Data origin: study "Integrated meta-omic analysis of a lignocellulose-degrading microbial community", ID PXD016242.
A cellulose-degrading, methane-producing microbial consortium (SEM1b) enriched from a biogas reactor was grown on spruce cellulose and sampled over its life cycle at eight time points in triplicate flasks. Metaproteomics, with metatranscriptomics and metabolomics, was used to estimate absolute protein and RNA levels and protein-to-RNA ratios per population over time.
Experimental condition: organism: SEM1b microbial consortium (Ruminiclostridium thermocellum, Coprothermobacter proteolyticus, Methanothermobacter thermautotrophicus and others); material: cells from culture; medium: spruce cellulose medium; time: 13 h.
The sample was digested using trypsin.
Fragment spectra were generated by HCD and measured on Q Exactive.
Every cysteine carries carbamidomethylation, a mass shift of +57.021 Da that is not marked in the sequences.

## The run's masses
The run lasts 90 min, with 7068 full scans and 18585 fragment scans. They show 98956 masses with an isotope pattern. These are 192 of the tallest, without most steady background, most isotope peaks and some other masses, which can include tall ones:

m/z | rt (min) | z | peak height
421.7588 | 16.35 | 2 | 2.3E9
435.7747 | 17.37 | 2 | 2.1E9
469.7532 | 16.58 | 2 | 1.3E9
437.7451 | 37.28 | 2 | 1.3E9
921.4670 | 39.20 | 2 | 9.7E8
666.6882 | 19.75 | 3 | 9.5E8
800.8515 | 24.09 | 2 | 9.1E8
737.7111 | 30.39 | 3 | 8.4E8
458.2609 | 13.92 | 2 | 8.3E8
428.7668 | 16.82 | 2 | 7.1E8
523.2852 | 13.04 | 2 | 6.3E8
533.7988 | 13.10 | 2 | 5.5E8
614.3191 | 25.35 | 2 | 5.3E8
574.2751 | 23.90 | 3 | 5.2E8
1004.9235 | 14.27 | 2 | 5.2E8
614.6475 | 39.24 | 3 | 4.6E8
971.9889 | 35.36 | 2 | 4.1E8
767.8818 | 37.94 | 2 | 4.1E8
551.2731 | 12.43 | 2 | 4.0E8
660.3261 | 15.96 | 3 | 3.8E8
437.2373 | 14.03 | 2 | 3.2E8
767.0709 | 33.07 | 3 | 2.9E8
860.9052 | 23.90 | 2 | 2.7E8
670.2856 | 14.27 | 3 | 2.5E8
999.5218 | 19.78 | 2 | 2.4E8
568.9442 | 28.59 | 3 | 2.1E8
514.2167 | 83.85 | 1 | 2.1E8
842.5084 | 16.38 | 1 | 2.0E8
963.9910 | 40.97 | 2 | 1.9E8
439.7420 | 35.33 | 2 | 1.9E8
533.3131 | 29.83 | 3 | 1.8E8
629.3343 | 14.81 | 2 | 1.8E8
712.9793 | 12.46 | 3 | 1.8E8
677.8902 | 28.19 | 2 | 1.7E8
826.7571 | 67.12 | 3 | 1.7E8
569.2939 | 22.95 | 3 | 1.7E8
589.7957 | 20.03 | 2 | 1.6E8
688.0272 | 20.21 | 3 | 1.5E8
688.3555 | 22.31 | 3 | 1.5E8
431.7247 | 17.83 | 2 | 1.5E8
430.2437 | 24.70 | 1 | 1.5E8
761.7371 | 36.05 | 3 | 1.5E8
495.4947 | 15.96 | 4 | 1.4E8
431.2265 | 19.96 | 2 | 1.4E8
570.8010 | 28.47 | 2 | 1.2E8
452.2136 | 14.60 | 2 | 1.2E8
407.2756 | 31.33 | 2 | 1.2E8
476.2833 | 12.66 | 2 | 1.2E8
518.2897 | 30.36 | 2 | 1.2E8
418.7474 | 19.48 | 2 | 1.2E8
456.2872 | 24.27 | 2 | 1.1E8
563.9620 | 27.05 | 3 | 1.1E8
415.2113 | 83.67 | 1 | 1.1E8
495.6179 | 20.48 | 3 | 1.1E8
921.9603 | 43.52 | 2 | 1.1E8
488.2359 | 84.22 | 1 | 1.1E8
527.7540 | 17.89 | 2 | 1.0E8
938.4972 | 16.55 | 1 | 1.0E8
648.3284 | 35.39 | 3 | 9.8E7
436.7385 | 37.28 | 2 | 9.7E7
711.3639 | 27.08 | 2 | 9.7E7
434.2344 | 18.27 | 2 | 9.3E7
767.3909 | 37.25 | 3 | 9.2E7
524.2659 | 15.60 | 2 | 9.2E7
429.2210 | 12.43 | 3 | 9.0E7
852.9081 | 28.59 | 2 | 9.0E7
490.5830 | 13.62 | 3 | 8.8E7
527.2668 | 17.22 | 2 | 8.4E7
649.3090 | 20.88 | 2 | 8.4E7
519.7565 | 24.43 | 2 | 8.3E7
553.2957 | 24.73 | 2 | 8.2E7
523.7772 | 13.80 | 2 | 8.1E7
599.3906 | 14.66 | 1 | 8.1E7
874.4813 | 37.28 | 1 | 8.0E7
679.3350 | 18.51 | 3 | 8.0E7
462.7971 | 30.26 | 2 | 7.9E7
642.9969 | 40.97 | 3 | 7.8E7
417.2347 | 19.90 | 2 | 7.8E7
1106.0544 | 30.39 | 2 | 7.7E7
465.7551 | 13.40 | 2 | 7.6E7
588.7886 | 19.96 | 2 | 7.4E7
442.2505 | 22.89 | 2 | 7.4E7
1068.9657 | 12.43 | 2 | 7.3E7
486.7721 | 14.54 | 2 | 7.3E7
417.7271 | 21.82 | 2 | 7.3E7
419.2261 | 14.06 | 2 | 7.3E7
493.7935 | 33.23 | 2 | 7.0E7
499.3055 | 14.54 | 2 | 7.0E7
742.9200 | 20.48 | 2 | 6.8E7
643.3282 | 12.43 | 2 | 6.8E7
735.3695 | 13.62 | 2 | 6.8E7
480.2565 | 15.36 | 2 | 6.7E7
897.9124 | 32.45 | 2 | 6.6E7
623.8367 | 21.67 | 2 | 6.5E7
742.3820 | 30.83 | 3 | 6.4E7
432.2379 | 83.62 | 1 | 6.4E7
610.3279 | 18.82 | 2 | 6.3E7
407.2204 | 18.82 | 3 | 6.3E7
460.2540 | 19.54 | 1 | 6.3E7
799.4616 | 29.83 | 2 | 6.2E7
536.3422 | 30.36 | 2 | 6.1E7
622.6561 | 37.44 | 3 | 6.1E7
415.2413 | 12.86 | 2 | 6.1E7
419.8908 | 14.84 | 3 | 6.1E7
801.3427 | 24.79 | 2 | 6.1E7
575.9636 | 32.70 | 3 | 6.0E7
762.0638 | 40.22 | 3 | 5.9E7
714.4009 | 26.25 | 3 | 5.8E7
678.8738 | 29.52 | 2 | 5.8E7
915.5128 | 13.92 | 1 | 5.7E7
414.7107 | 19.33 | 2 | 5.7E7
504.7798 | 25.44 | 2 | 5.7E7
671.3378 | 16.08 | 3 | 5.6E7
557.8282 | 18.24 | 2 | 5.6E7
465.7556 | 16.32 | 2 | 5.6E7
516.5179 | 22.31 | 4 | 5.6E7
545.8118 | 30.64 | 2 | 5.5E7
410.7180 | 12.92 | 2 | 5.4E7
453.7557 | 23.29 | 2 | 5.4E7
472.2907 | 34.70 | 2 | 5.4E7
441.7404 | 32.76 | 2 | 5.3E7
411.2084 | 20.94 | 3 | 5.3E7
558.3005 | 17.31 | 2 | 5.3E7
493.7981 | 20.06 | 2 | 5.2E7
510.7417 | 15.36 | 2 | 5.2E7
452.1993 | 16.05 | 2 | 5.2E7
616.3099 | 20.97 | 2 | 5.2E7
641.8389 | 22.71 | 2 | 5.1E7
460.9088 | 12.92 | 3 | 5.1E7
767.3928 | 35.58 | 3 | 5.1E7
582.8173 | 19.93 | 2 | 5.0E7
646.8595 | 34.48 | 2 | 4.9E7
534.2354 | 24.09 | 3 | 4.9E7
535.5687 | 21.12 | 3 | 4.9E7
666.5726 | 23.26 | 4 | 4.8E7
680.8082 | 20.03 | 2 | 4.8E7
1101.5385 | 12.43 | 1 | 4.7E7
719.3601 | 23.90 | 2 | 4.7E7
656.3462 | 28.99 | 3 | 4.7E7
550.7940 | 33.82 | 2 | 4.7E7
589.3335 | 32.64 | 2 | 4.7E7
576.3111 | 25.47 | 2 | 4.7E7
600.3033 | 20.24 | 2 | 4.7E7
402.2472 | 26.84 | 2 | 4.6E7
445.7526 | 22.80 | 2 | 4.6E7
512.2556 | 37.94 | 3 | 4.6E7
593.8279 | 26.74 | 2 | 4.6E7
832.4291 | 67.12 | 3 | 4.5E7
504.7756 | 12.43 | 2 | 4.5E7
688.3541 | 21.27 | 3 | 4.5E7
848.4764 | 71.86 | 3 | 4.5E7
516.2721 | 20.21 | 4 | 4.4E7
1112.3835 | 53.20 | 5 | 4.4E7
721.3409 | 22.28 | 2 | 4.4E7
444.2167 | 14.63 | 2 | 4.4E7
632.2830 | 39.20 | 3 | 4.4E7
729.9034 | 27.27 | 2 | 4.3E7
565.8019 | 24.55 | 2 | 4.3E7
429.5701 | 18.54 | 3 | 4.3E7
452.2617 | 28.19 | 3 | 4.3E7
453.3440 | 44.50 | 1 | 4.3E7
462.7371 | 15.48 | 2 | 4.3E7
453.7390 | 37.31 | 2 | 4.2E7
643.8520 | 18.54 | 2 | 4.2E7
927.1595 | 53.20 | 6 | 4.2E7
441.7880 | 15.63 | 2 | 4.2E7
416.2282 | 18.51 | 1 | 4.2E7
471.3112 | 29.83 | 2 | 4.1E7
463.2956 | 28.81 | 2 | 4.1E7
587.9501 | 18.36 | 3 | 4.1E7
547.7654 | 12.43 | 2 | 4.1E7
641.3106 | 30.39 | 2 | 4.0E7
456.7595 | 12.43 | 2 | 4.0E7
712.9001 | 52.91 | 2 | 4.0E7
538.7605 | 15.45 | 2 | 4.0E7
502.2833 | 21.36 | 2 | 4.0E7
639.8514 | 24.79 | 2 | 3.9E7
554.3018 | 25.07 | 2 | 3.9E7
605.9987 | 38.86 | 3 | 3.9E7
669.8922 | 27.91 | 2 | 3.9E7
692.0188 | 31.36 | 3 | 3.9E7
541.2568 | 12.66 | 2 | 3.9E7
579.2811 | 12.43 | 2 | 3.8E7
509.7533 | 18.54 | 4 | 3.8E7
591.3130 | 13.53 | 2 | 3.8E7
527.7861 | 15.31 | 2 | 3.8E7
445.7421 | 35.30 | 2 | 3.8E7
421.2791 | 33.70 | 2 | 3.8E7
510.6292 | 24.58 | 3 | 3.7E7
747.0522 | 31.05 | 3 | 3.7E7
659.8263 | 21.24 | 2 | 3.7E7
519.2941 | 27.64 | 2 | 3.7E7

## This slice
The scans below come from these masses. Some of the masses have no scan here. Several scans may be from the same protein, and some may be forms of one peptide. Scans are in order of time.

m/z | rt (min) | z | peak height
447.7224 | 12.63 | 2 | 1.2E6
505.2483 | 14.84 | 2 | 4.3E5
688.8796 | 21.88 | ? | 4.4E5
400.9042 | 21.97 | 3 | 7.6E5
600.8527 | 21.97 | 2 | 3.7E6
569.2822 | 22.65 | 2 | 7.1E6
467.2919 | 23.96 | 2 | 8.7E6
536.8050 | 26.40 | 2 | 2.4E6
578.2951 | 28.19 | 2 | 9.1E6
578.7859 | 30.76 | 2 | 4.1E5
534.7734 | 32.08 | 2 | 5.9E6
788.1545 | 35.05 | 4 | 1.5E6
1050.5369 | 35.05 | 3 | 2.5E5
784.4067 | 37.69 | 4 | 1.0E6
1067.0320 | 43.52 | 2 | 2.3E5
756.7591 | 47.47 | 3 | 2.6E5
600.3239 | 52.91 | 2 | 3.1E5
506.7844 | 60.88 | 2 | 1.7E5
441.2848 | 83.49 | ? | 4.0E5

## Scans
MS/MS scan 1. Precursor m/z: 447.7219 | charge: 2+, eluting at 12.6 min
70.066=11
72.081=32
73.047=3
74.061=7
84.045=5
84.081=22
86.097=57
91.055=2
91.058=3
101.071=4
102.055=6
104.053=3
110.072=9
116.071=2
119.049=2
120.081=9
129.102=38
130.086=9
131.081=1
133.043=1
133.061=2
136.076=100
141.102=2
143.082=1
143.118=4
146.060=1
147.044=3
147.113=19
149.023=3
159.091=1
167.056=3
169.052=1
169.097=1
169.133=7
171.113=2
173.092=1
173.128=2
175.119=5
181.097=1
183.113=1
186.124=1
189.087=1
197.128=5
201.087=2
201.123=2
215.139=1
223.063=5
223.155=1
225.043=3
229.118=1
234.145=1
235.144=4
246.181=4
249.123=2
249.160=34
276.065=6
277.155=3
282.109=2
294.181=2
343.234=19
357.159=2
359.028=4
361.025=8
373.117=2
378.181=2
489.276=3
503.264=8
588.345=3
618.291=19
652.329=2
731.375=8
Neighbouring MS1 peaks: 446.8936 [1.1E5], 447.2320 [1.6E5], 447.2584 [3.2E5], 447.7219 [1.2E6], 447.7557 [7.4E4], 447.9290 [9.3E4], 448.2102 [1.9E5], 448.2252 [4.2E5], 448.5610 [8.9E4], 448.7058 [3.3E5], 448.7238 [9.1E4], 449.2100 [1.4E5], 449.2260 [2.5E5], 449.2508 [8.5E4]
Rank 1: YIDCPVK
P(correct): 0.99
Explained peaks:
y1+	147.11
y2+	246.18
y3+	343.23
y4+	503.26
y5+	618.29
y6+	731.38
b2+	277.16
y1-H2O+	129.10
y1-NH3+	130.09
a2+	249.16
internal-PV-CO	169.13
internal-PV	197.13
internal-ID-CO	201.12
internal-ID	229.12
internal-DC	276.07
internal-CPV	357.16
internal-DCP	373.12
imm. P	70.07
imm. V	72.08
imm. K-NH3	84.08
imm. L/I	86.10
imm. C(cam)	133.04
imm. Y	136.08

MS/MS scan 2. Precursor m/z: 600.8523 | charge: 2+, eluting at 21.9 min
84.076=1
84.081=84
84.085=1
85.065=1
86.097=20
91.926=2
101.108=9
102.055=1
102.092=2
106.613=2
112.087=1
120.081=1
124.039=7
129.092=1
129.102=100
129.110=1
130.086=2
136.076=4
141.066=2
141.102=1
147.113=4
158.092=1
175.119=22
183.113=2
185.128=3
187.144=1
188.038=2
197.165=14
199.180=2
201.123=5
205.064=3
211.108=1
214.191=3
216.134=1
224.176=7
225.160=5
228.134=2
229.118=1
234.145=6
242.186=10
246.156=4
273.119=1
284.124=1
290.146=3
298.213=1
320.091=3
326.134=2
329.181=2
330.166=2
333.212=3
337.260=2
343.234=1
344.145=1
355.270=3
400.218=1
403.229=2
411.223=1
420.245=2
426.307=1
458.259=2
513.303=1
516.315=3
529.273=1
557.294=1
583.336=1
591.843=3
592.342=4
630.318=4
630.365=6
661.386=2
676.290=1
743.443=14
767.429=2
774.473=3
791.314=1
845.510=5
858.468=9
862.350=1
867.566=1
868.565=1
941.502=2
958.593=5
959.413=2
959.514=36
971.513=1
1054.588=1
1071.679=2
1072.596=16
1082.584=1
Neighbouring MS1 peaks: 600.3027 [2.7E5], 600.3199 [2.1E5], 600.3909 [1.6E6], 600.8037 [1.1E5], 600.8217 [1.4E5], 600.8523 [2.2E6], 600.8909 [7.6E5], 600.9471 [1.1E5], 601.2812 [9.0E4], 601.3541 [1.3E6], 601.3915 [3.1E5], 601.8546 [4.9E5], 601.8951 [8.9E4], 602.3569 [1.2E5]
Rank 1: KLTDLNLIDR
P(correct): 0.99
Explained peaks:
y1+	175.12
y2+	290.15
y3+	403.23
y4+	516.32
y6+	743.44
y7+	858.47
y8+	959.51
y9+	1072.60
b2+	242.19
b3+	343.23
b4+	458.26
y1-NH3+	158.09
y2-NH3+	273.12
y8-H2O+	941.50
y9-H2O+	1054.59
b2-H2O+	224.18
b2-NH3+	225.16
a1+	101.11
a2+	214.19
p-H2O++	591.84
p-NH3++	592.34
internal-LTD	330.17
imm. K-NH3	84.08
imm. L/I	86.10
imm. R-NH3	112.09

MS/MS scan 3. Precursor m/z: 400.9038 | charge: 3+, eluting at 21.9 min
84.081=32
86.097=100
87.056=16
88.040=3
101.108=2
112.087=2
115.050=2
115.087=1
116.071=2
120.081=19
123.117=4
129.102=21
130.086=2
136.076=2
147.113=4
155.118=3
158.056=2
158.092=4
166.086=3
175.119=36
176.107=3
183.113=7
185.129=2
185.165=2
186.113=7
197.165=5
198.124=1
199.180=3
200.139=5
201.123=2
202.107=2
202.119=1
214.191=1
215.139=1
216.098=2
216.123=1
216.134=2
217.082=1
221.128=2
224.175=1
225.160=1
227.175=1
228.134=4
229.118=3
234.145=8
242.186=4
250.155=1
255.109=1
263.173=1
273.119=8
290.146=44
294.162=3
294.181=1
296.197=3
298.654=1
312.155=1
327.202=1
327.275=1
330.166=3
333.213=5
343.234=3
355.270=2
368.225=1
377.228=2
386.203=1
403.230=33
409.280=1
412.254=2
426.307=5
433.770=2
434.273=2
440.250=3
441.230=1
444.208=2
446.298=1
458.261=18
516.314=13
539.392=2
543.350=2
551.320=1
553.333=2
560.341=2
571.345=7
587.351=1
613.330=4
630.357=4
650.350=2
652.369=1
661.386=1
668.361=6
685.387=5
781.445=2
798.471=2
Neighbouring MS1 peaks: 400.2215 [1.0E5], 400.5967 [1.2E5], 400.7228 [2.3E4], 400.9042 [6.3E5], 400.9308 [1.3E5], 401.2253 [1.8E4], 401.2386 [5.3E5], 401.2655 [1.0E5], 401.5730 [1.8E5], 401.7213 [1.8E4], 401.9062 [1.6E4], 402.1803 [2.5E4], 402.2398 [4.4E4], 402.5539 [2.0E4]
Same neutral mass as scan 2, in a different charge state and at about the same time. The peaks in common include scan 2's b2+, b3+, b4+, y1+, y2+, y3+ and y4+.
Rank 1: KLTDLNLIDR
P(correct): 0.99
Explained peaks:
y1+	175.12
y2+	290.15
y3+	403.23
y3++	202.12
y4+	516.31
y5+	630.36
b2+	242.19
b3+	343.23
b4+	458.26
b5+	571.35
b6+	685.39
b7+	798.47
y1-NH3+	158.09
y2-NH3+	273.12
y3-NH3+	386.20
y5-NH3+	613.33
b2-H2O+	224.18
b2-NH3+	225.16
b4-H2O+	440.25
b4-NH3+	441.23
b5-H2O+	553.33
b6-NH3+	668.36
b7-NH3+	781.45
a1+	101.11
a2+	214.19
a5+	543.35
internal-LI-CO	199.18
internal-LN-CO	200.14
internal-DL-CO	201.12
internal-LT	215.14
internal-TD	217.08
internal-LI	227.18
internal-LN	228.13
internal-DL	229.12
internal-LTD-H2O	312.16
internal-LTD	330.17
internal-TDLN	444.21
imm. K-NH3	84.08
imm. L/I	86.10
imm. N	87.06
imm. D	88.04
imm. R-NH3	112.09

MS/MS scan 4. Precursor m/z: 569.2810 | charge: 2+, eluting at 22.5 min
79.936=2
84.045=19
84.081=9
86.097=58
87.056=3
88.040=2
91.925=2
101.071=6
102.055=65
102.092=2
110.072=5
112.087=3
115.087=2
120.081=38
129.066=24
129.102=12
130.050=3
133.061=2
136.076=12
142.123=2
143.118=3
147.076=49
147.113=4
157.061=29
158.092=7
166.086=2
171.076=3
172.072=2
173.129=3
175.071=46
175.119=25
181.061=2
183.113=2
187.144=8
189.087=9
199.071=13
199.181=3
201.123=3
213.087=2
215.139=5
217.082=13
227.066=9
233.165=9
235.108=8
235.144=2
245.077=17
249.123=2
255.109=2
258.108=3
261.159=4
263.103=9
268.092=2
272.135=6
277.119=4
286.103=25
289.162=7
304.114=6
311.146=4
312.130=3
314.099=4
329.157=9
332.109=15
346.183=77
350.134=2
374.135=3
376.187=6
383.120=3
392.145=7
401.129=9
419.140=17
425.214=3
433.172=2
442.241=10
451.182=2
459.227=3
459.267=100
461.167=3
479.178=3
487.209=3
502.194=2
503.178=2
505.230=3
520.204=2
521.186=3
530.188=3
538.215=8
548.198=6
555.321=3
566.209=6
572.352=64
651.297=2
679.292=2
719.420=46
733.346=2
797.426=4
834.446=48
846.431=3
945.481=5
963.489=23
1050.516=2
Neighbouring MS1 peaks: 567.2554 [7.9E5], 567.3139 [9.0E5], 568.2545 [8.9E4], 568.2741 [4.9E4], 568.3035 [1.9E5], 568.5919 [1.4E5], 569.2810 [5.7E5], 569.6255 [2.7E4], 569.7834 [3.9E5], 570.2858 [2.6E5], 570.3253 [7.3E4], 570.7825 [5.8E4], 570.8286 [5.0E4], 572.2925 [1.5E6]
Rank 1: SSEDFILGNR
P(correct): 0.99
Explained peaks:
y1+	175.12
y2+	289.16
y3+	346.18
y4+	459.27
y5+	572.35
y6+	719.42
y7+	834.45
y8+	963.49
y9+	1050.52
b2+	175.07
b3+	304.11
b4+	419.14
b5+	566.21
b6+	679.29
y1-NH3+	158.09
y2-NH3+	272.14
y3-NH3+	329.16
y4-NH3+	442.24
y5-NH3+	555.32
y8-H2O+	945.48
b2-H2O+	157.06
b3-H2O+	286.10
b4-H2O+	401.13
b5-H2O+	548.20
a2+	147.08
a5+	538.22
a6+	651.30
internal-GN	172.07
internal-SE-CO	189.09
internal-SE-H2O	199.07
internal-SE	217.08
internal-ED-H2O	227.07
internal-FI-CO	233.17
internal-DF-CO	235.11
internal-ED	245.08
internal-FI	261.16
internal-DF	263.10
internal-SED-H2O	314.10
internal-SED	332.11
internal-EDF-H2O	374.14
internal-DFI	376.19
internal-EDF	392.15
internal-SEDF	479.18
internal-EDFI	505.23
imm. E-H2O	84.05
imm. L/I	86.10
imm. N	87.06
imm. D	88.04
imm. E	102.06
imm. R-NH3	112.09
imm. F	120.08

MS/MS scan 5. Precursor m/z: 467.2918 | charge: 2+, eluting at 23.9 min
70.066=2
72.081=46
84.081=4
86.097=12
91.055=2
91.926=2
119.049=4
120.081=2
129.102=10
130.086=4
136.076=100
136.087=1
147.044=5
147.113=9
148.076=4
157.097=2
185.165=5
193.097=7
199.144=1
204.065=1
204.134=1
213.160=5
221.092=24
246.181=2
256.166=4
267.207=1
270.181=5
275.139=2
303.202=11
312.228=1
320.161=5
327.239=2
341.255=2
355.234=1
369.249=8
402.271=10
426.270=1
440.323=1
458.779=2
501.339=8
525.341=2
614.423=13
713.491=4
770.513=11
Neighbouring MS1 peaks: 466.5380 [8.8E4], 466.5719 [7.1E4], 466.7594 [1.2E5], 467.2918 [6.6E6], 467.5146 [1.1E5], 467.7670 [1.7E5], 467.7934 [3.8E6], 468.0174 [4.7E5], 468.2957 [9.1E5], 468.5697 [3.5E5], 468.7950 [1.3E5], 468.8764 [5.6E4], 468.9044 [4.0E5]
Rank 1: YGVLVVGVK
P(correct): 0.99
Explained peaks:
y1+	147.11
y2+	246.18
y3+	303.20
y4+	402.27
y5+	501.34
y6+	614.42
y7+	713.49
y8+	770.51
b2+	221.09
b3+	320.16
y1-H2O+	129.10
y1-NH3+	130.09
a2+	193.10
p-NH3++	458.78
internal-GV	157.10
internal-VL-CO	185.17
internal-VV	199.14
internal-VL	213.16
internal-VVG	256.17
internal-GVL	270.18
internal-VLV	312.23
internal-VVGV	355.23
internal-GVLV	369.25
imm. V	72.08
imm. K-NH3	84.08
imm. L/I	86.10
imm. Y	136.08

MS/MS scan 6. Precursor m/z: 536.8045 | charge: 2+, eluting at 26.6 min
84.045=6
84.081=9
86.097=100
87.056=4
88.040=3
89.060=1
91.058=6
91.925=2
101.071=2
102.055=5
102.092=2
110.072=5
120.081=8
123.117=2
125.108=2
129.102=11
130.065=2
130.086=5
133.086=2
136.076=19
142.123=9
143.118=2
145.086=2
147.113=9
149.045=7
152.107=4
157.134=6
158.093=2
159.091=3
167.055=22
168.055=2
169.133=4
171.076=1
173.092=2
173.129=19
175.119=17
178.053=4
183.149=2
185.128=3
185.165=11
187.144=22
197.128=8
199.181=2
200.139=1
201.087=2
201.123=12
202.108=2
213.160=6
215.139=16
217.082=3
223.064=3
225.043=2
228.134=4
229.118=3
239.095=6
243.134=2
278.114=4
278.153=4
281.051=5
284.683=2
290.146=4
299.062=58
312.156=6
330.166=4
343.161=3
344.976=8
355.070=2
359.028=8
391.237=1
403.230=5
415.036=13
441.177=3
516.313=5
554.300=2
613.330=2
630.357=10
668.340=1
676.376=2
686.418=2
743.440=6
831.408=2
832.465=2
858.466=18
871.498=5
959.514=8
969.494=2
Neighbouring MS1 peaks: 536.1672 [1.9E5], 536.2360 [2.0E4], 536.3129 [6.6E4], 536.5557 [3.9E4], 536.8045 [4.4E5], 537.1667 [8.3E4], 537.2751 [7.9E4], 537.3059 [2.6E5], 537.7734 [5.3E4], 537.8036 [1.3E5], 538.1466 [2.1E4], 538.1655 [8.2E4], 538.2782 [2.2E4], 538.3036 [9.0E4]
Against scan 3, this peptide measures about 128.10 Da lighter. Recurring here: scan 3's y1+, y2+, y3+, y4+ and y5+. Shifted by that mass: that scan's b3+ to 215.14 (b2+ here), b4+ to 330.17 (b3+ here).
Rank 1: LTDLNLIDR
P(correct): 0.99
Explained peaks:
y1+	175.12
y2+	290.15
y3+	403.23
y4+	516.31
y5+	630.36
y6+	743.44
y7+	858.47
y8+	959.51
b2+	215.14
b3+	330.17
y1-NH3+	158.09
y5-NH3+	613.33
b2-H2O+	197.13
b3-H2O+	312.16
a2+	187.14
internal-DLN	343.16
imm. L/I	86.10
imm. N	87.06
imm. D	88.04

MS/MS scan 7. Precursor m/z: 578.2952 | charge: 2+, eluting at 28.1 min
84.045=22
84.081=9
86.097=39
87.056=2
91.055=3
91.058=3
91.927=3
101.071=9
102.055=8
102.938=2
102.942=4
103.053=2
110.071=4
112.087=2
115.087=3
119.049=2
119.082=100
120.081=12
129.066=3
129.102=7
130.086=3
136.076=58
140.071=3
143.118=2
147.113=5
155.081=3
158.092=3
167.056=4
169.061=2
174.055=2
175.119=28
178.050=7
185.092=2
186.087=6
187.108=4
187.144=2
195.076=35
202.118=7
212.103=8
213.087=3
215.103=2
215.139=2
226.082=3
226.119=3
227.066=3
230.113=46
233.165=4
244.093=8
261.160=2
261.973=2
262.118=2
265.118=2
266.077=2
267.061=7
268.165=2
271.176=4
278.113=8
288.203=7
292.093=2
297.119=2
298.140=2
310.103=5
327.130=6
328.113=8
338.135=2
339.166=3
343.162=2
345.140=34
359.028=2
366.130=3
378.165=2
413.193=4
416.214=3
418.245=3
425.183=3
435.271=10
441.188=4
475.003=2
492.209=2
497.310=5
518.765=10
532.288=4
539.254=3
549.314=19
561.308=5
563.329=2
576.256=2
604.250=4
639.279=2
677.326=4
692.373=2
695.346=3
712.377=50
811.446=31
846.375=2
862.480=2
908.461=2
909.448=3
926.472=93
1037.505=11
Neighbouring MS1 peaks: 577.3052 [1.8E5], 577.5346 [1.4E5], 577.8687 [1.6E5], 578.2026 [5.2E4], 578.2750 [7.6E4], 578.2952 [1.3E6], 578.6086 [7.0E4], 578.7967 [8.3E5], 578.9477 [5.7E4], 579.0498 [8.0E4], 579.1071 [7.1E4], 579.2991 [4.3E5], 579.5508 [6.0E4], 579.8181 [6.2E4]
Rank 1: TQDVYNFLR
P(correct): 0.99
Explained peaks:
y1+	175.12
y2+	288.20
y3+	435.27
y4+	549.31
y5+	712.38
y6+	811.45
y7+	926.47
b2+	230.11
b3+	345.14
y1-NH3+	158.09
y2-NH3+	271.18
y3-NH3+	418.25
y4-NH3+	532.29
y5-NH3+	695.35
y7-H2O+	908.46
y7-NH3+	909.45
y8-NH3+	1037.51
y8-H2O++	518.77
b2-H2O+	212.10
b2-NH3+	213.09
b3-H2O+	327.13
b3-NH3+	328.11
a2+	202.12
internal-DV-CO	187.11
internal-DV	215.10
internal-FL-CO	233.17
internal-QD	244.09
internal-FL	261.16
internal-NF	262.12
internal-YN	278.11
internal-QDV	343.16
internal-DVY	378.17
internal-YNF	425.18
internal-DVYN	492.21
imm. Q-NH3	84.05
imm. L/I	86.10
imm. N	87.06
imm. Q	101.07
imm. R-NH3	112.09
imm. F	120.08
imm. Y	136.08

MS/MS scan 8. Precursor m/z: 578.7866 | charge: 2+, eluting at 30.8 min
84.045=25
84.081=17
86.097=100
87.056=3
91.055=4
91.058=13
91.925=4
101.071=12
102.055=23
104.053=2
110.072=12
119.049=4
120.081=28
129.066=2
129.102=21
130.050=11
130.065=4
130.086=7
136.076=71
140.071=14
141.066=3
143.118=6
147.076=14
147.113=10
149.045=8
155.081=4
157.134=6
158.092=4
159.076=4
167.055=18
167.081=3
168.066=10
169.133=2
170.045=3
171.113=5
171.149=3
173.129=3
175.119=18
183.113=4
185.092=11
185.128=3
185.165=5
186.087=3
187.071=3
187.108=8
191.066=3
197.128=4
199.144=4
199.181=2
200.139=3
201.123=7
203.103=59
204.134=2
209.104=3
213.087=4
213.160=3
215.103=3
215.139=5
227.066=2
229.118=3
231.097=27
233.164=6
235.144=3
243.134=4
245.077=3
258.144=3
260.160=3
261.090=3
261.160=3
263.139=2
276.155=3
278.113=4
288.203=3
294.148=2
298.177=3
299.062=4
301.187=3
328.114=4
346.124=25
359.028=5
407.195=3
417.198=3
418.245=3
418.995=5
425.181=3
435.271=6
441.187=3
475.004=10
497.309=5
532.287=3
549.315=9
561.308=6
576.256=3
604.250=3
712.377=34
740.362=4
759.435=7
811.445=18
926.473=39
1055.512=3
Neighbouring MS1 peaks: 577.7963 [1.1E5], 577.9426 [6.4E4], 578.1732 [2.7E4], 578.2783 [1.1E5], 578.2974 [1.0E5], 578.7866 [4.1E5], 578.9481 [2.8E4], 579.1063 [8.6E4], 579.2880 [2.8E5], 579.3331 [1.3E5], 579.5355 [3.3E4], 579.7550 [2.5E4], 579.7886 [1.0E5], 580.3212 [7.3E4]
Against scan 7, the neutral mass is about 0.98 Da heavier. The peaks in common include that scan's y1+, y2+, y3+, y4+, y5+, y6+ and y7+. Moved by the same mass: scan 7's b2+ to 231.10, b3+ to 346.12.
Rank 1: TQ(+0.98)DVYNFLR
P(correct): 0.99
Explained peaks:
y1+	175.12
y2+	288.20
y3+	435.27
y4+	549.32
y5+	712.38
y6+	811.45
y7+	926.47
y8+	1055.51
b2+	231.10
b3+	346.12
y1-NH3+	158.09
y3-NH3+	418.25
y4-NH3+	532.29
b2-H2O+	213.09
b3-H2O+	328.11
a2+	203.10
internal-DV-CO	187.11
internal-DV	215.10
internal-FL-CO	233.16
internal-VY-CO	235.14
internal-Q(+0.98)D	245.08
internal-FL	261.16
internal-VY	263.14
internal-YN	278.11
internal-YNF	425.18
imm. L/I	86.10
imm. N	87.06
imm. F	120.08
imm. Y	136.08

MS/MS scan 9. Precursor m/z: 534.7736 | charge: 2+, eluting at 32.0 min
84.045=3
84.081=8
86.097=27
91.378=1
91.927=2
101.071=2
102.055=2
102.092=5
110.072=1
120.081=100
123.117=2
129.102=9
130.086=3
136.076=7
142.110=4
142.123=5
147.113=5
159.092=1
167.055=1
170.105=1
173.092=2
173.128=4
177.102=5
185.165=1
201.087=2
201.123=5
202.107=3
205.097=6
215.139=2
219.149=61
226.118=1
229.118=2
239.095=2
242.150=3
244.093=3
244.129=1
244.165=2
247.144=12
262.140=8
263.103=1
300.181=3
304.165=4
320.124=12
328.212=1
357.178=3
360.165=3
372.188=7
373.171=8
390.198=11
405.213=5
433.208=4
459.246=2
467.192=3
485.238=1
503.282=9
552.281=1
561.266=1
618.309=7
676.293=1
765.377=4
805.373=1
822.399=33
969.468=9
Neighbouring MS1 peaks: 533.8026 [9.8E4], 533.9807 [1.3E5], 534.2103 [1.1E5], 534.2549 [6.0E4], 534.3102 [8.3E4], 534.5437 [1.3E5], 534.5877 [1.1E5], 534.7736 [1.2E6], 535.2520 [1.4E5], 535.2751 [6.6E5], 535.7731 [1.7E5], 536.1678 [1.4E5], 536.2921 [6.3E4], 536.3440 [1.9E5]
Rank 1: VFGFDIQDK
P(correct): 0.99
Explained peaks:
y1+	147.11
y2+	262.14
y3+	390.20
y4+	503.28
y5+	618.31
y6+	765.38
y7+	822.40
y8+	969.47
y8++	485.24
b2+	247.14
b3+	304.17
y1-H2O+	129.10
y1-NH3+	130.09
y2-H2O+	244.13
y3-H2O+	372.19
y3-NH3+	373.17
y7-NH3+	805.37
a2+	219.15
internal-FG-CO	177.10
internal-DI-CO	201.12
internal-FG	205.10
internal-DI	229.12
internal-IQ	242.15
internal-QD	244.09
internal-FD	263.10
internal-GFD	320.12
internal-DIQ	357.18
internal-GFDI	433.21
internal-FGFD	467.19
imm. Q-NH3	84.05
imm. K-NH3	84.08
imm. L/I	86.10
imm. Q	101.07
imm. F	120.08

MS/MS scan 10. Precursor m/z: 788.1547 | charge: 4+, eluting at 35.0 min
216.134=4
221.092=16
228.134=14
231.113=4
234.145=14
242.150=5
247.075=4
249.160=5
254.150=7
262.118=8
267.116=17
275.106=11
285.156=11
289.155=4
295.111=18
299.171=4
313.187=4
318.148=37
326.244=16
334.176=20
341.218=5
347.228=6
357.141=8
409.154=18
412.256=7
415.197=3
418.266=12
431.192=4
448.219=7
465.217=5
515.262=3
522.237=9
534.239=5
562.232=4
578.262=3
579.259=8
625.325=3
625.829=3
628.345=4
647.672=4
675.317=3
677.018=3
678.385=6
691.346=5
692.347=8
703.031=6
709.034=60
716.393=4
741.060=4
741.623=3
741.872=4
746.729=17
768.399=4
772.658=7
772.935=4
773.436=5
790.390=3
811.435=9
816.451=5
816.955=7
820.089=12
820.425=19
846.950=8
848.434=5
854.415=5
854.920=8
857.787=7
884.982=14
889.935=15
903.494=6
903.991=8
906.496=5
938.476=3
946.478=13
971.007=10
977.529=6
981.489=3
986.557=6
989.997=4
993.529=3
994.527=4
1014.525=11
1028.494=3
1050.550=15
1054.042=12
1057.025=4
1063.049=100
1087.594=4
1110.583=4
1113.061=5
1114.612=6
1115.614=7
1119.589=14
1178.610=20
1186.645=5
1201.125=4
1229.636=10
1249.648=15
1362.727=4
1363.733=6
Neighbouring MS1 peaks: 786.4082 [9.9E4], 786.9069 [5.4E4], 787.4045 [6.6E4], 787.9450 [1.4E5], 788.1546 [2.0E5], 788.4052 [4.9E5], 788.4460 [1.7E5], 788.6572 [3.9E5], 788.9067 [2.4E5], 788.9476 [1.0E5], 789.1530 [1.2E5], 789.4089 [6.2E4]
Rank 1: AVM(+15.99)FNLGYLPSGDHSISTRPETTIQALSK
P(correct): 0.99
Explained peaks:
y2+	234.15
y3+	347.23
y4+	418.27
y10+	1087.59
y13++	716.39
y14++	772.94
y15++	816.45
y16++	884.98
y18++	971.01
y18+++	647.67
y19++	1014.53
y20++	1063.05
y20+++	709.03
y21++	1119.59
y21+++	746.73
y22++	1201.13
y23++	1229.64
y23+++	820.09
y24+++	857.79
b3+	318.15
b4+	465.22
b5+	579.26
b6+	692.35
y2-H2O+	216.13
y20-H2O++	1054.04
y21-H2O++	1110.58
b3-CH4SO+	254.15
b5-CH4SO+	515.26
b5-NH3+	562.23
b6-CH4SO+	628.35
b6-NH3+	675.32
b8-CH4SO+	848.43
internal-GY	221.09
internal-NL	228.13
internal-IQ	242.15
internal-FN	262.12
internal-M(+15.99)F-CO	267.12
internal-NLG	285.16
internal-M(+15.99)F	295.11
internal-IQA	313.19
internal-LGY	334.18
internal-PSGD	357.14
internal-M(+15.99)FN	409.15
internal-NLGY	448.22
internal-M(+15.99)FNL	522.24
y14++ 13C	773.44
y15++ 13C	816.96
y23+++ 13C	820.43

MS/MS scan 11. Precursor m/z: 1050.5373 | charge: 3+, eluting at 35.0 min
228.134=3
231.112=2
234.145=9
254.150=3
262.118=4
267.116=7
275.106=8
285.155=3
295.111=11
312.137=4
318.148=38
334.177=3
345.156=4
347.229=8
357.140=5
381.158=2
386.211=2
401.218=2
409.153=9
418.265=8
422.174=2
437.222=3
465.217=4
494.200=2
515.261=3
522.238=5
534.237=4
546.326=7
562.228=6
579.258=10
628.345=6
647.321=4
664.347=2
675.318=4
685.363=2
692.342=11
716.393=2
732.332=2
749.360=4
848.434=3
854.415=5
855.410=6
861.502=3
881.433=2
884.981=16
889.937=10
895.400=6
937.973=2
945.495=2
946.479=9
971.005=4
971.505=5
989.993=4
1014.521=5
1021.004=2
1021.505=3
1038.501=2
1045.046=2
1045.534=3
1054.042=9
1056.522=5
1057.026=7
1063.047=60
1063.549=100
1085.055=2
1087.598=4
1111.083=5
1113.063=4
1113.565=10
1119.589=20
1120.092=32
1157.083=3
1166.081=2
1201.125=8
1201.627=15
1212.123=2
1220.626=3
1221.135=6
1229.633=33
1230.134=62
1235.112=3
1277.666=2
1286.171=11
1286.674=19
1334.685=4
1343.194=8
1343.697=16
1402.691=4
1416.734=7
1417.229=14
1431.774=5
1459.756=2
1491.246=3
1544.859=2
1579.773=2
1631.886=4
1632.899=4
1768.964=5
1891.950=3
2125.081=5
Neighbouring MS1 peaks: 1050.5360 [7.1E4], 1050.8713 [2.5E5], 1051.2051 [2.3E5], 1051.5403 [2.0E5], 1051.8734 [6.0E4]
Same neutral mass as scan 10, in a different charge state and at about the same time. Shared peaks include scan 10's y13++, y16++, y18++, y19++, y20++, y21++, y22++ and y23++.
Rank 1: AVM(+15.99)FNLGYLPSGDHSISTRPETTIQALSK
P(correct): 0.99
Explained peaks:
y2+	234.15
y3+	347.23
y4+	418.27
y5+	546.33
y8+	861.50
y10+	1087.60
y13+	1431.77
y13++	716.39
y14+	1544.86
y15+	1631.89
y16+	1768.96
y16++	884.98
y18++	971.01
y19++	1014.52
y20+	2125.08
y20++	1063.05
y21++	1119.59
y22++	1201.13
y23++	1229.63
y24++	1286.17
y25++	1343.19
y26++	1416.73
b3+	318.15
b4+	465.22
b5+	579.26
b6+	692.34
b7+	749.36
y20-H2O++	1054.04
y21-NH3++	1111.08
y23-H2O++	1220.63
y24-NH3++	1277.67
y25-NH3++	1334.69
b3-CH4SO+	254.15
b4-CH4SO+	401.22
b5-CH4SO+	515.26
b5-NH3+	562.23
b6-CH4SO+	628.35
b6-NH3+	675.32
b7-CH4SO+	685.36
b7-NH3+	732.33
b8-CH4SO+	848.43
b8-NH3+	895.40
a4+	437.22
a6+	664.35
internal-NL	228.13
internal-FN	262.12
internal-M(+15.99)F-CO	267.12
internal-NLG	285.16
internal-M(+15.99)F	295.11
internal-LGY	334.18
internal-PSGD	357.14
internal-M(+15.99)FN	409.15
internal-PSGDH	494.20
internal-M(+15.99)FNL	522.24
y18++ 13C	971.51
y20++ 13C	1063.55
y21++ 13C	1120.09
y22++ 13C	1201.63
y23-H2O++ 13C	1221.14
y23++ 13C	1230.13
y24++ 13C	1286.67
y25++ 13C	1343.70
y26++ 13C	1417.23
y15+ 13C	1632.90

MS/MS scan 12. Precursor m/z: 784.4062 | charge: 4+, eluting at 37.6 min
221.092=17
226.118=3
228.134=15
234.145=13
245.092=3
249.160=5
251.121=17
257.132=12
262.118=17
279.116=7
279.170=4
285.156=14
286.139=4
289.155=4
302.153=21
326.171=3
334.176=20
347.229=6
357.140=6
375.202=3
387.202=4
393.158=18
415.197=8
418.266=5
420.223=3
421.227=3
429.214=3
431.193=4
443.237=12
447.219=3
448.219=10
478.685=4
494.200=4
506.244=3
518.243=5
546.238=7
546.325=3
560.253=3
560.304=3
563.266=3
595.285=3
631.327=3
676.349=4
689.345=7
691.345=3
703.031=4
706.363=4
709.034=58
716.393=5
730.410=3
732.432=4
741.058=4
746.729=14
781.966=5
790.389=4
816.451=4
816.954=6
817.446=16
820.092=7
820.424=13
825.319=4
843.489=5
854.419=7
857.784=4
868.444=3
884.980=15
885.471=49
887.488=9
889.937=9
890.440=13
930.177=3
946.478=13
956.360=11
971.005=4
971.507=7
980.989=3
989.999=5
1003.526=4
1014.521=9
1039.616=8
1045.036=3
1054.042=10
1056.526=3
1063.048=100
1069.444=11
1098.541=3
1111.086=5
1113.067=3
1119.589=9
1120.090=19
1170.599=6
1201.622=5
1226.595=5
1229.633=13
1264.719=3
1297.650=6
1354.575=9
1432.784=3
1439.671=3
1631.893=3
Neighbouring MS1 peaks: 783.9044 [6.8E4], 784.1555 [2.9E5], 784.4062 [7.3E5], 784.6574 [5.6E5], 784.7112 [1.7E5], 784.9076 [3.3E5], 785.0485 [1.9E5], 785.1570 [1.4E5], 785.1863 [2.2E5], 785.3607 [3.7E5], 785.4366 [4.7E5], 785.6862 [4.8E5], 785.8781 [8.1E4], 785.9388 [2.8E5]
Rank 1: AVMFNLGYLPSGDHSISTRPETTIQALSK at M+1
P(correct): 0.99
Explained peaks:
y2+	234.15
y3+	347.23
y4+	418.27
y5+	546.33
y13++	716.39
y15+	1631.89
y15++	816.45
y16++	884.98
y18++	971.01
y19++	1014.52
y20++	1063.05
y20+++	709.03
y21++	1119.59
y21+++	746.73
y23++	1229.63
y23+++	820.09
y24+++	857.78
b3+	302.15
b5+	563.27
b6+	676.35
y8-H2O+	843.49
y20-H2O++	1054.04
y21-NH3++	1111.09
b5-NH3+	546.24
internal-NLG	285.16
internal-LGY	334.18
internal-PSGD	357.14
internal-FNL	375.20
internal-MFN	393.16
internal-NLGY	448.22
internal-PSGDH	494.20
internal-MFNL	506.24
y15++ 13C	816.95
y23+++ 13C	820.42
y18++ 13C	971.51
y21++ 13C	1120.09

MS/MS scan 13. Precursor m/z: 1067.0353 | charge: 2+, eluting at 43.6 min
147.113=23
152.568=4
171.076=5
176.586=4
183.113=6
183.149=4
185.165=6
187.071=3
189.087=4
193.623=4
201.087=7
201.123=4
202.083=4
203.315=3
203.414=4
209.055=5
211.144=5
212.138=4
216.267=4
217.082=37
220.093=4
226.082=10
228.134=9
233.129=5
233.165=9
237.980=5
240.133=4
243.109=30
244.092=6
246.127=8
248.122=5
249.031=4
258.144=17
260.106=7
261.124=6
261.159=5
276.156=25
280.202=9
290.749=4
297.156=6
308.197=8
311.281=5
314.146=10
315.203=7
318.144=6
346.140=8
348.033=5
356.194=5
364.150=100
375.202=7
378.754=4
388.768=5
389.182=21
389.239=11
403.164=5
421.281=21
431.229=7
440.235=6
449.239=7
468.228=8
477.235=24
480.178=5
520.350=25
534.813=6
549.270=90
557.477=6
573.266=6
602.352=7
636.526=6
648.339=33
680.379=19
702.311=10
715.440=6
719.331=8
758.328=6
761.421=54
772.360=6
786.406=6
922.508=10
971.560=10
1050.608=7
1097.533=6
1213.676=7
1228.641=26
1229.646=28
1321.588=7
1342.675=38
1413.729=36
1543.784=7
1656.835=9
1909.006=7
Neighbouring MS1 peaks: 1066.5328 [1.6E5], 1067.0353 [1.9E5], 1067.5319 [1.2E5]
Rank 1: TDFINQANCPPILVCIEK at M+1
P(correct): 0.99
Explained peaks:
y1+	147.11
y2+	276.16
y3+	389.24
y4+	549.27
y5+	648.34
y6+	761.42
y8+	971.56
y9++	534.81
y10+	1228.64
y11+	1342.68
y12+	1413.73
b2+	217.08
b3+	364.15
b4+	477.24
b6+	719.33
y2-H2O+	258.14
y9-H2O+	1050.61
b3-H2O+	346.14
b5-H2O+	573.27
b6-NH3+	702.31
b7-H2O+	772.36
a2+	189.09
a4+	449.24
internal-PI-CO	183.15
internal-PI	211.14
internal-IN	228.13
internal-FI-CO	233.17
internal-NQ	243.11
internal-VC	260.11
internal-FI	261.16
internal-PPI	308.20
internal-NQA	314.15
internal-INQ	356.19
internal-FIN	375.20
internal-CIE	403.16
internal-PPIL	421.28
internal-CPPI	468.23
internal-PPILV	520.35
internal-PPILVC	680.38
y10+ 13C	1229.65

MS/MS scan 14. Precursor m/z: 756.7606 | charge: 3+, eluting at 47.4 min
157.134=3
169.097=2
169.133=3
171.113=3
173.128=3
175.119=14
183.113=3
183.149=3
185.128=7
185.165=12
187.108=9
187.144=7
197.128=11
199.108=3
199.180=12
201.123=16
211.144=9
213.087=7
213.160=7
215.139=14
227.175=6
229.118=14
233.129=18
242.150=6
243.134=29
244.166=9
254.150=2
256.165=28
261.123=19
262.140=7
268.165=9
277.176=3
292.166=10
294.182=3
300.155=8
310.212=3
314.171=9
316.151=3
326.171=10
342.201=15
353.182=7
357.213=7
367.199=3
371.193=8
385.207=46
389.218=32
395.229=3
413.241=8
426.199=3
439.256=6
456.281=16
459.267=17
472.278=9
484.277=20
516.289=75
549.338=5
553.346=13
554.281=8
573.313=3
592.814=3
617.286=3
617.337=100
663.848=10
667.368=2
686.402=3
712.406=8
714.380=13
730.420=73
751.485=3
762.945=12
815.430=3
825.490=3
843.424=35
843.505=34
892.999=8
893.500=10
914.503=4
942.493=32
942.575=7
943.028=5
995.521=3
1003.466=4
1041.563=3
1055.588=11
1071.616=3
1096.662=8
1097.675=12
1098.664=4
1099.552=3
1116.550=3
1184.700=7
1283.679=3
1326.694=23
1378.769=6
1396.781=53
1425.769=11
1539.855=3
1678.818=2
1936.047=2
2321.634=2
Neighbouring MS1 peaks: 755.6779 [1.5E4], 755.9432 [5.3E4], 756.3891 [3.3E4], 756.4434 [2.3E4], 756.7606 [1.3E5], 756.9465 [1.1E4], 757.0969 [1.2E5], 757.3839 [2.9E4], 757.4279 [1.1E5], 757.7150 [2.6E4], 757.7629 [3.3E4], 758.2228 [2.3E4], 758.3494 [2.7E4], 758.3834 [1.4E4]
Rank 1: AALEVPYKPDIEVLLTGGNLR
P(correct): 0.99
Explained peaks:
y1+	175.12
y4+	459.27
y5+	516.29
y6+	617.34
y7+	730.42
y8+	843.51
y9+	942.58
y10+	1071.62
y11+	1184.70
y13+	1396.78
y14++	762.95
y16++	893.00
b3+	256.17
b4+	385.21
b5+	484.28
b12+	1326.69
b12++	663.85
b13+	1425.77
y7-H2O+	712.41
y8-H2O+	825.49
y13-H2O+	1378.77
b4-H2O+	367.20
a4+	357.21
a5+	456.28
internal-AL-CO	157.13
internal-VP-CO	169.13
internal-AL	185.13
internal-VL-CO	185.17
internal-LT-CO	187.14
internal-VP	197.13
internal-LL-CO	199.18
internal-EV-CO	201.12
internal-PD	213.09
internal-VL	213.16
internal-LT	215.14
internal-LL	227.18
internal-EV	229.12
internal-PY-CO	233.13
internal-LE	243.13
internal-PY	261.12
internal-YK	292.17
internal-ALE	314.17
internal-EVP	326.17
internal-LEV	342.20
internal-PYK	389.22
internal-ALEV	413.24
internal-LEVP	439.26
internal-PDIEV	554.28
internal-PDIEVL	667.37
internal-PYKPDI	714.38
y16++ 13C	893.50

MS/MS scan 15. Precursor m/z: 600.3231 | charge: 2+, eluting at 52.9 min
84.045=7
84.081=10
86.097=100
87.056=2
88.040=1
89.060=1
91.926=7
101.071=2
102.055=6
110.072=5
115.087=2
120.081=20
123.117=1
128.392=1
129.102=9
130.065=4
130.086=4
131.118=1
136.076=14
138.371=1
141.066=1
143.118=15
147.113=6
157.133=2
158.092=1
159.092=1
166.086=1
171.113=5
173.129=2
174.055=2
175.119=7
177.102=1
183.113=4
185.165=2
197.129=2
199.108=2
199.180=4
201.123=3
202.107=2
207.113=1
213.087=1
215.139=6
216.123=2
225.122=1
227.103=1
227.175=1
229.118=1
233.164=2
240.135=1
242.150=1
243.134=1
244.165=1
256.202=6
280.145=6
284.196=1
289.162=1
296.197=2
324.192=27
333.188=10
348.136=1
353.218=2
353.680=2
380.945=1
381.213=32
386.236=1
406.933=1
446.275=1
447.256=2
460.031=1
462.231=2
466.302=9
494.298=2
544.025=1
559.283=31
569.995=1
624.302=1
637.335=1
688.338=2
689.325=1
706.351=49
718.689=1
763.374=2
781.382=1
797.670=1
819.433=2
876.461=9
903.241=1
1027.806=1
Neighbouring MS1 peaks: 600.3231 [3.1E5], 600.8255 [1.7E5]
Rank 1: (-17.03)-QVLGIFPEGTR
P(correct): 0.98
Explained peaks:
y1+	175.12
y3+	333.19
y4+	462.23
y5+	559.28
y5++	280.15
y6+	706.35
y6++	353.68
y7+	819.43
y8+	876.46
b3+	324.19
b4+	381.21
b5+	494.30
y1-NH3+	158.09
y6-H2O+	688.34
y6-NH3+	689.33
a1+	84.05
a2+	183.11
a3+	296.20
a4+	353.22
a5+	466.30
internal-LG-CO	143.12
internal-LG	171.11
internal-PE-CO	199.11
internal-PE	227.10
internal-LGI	284.20
imm. L/I	86.10
imm. Q	101.07
imm. E	102.06
imm. F	120.08

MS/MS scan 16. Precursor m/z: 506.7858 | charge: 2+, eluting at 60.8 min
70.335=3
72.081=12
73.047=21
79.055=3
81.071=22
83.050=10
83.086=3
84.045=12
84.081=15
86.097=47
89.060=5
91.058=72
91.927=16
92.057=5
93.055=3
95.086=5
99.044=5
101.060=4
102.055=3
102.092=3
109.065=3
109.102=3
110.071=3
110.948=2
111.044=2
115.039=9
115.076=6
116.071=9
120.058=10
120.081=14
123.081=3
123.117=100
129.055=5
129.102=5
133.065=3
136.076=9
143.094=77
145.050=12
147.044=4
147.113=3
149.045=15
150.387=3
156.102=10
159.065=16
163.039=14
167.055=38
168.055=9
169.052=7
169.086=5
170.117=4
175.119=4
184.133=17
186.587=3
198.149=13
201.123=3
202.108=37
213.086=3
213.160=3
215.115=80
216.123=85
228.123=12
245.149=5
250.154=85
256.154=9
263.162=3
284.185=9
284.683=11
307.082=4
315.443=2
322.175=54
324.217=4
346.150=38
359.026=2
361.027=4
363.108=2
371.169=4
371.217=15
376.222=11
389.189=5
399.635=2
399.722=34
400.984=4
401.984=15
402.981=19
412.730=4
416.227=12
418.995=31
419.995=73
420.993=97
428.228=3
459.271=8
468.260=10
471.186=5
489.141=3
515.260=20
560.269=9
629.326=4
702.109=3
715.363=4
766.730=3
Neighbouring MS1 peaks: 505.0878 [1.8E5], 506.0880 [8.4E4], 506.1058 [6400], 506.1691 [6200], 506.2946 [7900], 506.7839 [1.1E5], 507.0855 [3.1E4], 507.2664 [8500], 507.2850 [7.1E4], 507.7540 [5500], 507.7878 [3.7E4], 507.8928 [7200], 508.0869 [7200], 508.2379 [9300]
Rank 1: not identified

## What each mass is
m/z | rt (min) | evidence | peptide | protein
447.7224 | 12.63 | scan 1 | YIDCPVK | rRNA methylase (A3DDA2)
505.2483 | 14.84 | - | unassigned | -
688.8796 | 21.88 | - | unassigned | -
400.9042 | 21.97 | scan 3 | KLTDLNLIDR | rRNA methylase (A3DDA2)
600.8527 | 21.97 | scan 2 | KLTDLNLIDR | rRNA methylase (A3DDA2)
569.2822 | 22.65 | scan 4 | SSEDFILGNR | trkA
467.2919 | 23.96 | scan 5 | YGVLVVGVK | trkA
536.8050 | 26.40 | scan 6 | LTDLNLIDR | rRNA methylase (A3DDA2)
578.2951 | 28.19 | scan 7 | TQDVYNFLR | trkA
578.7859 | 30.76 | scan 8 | TQ(+0.98)DVYNFLR | trkA
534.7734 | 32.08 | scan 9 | VFGFDIQDK | rRNA methylase (A3DDA2)
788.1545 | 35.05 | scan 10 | AVM(+15.99)FNLGYLPSGDHSISTRPETTIQALSK | rRNA methylase (A3DDA2)
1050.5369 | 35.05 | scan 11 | AVM(+15.99)FNLGYLPSGDHSISTRPETTIQALSK | rRNA methylase (A3DDA2)
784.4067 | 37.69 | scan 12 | AVMFNLGYLPSGDHSISTRPETTIQALSK at M+1 | rRNA methylase (A3DDA2)
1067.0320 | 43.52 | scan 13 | TDFINQANCPPILVCIEK at M+1 | rRNA methylase (A3DDA2)
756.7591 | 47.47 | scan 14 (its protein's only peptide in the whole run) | AALEVPYKPDIEVLLTGGNLR | glpR (rests on one peptide)
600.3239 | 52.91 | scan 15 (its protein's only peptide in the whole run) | (-17.03)-QVLGIFPEGTR | Phospholipid/glycerol acyltransferase (F4LUW3) (rests on one peptide)
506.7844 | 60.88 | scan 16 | unassigned | -
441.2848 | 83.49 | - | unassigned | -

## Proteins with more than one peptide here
- Scans 1, 2, 3, 6, 9, 10, 11, 12 and 13: 6 peptides of rRNA methylase (Cthe_0696, A3DDA2, Acetivibrio thermocellus). These scans cover residues 49-57, 65-74, 88-123 and 169-186 of its 188 residues.
- Scans 4, 5, 7 and 8: 3 peptides of Trk system potassium uptake protein TrkA (trkA, B5Y9D8, Coprothermobacter proteolyticus). These scans cover residues 173-191 and 207-215 of its 218 residues.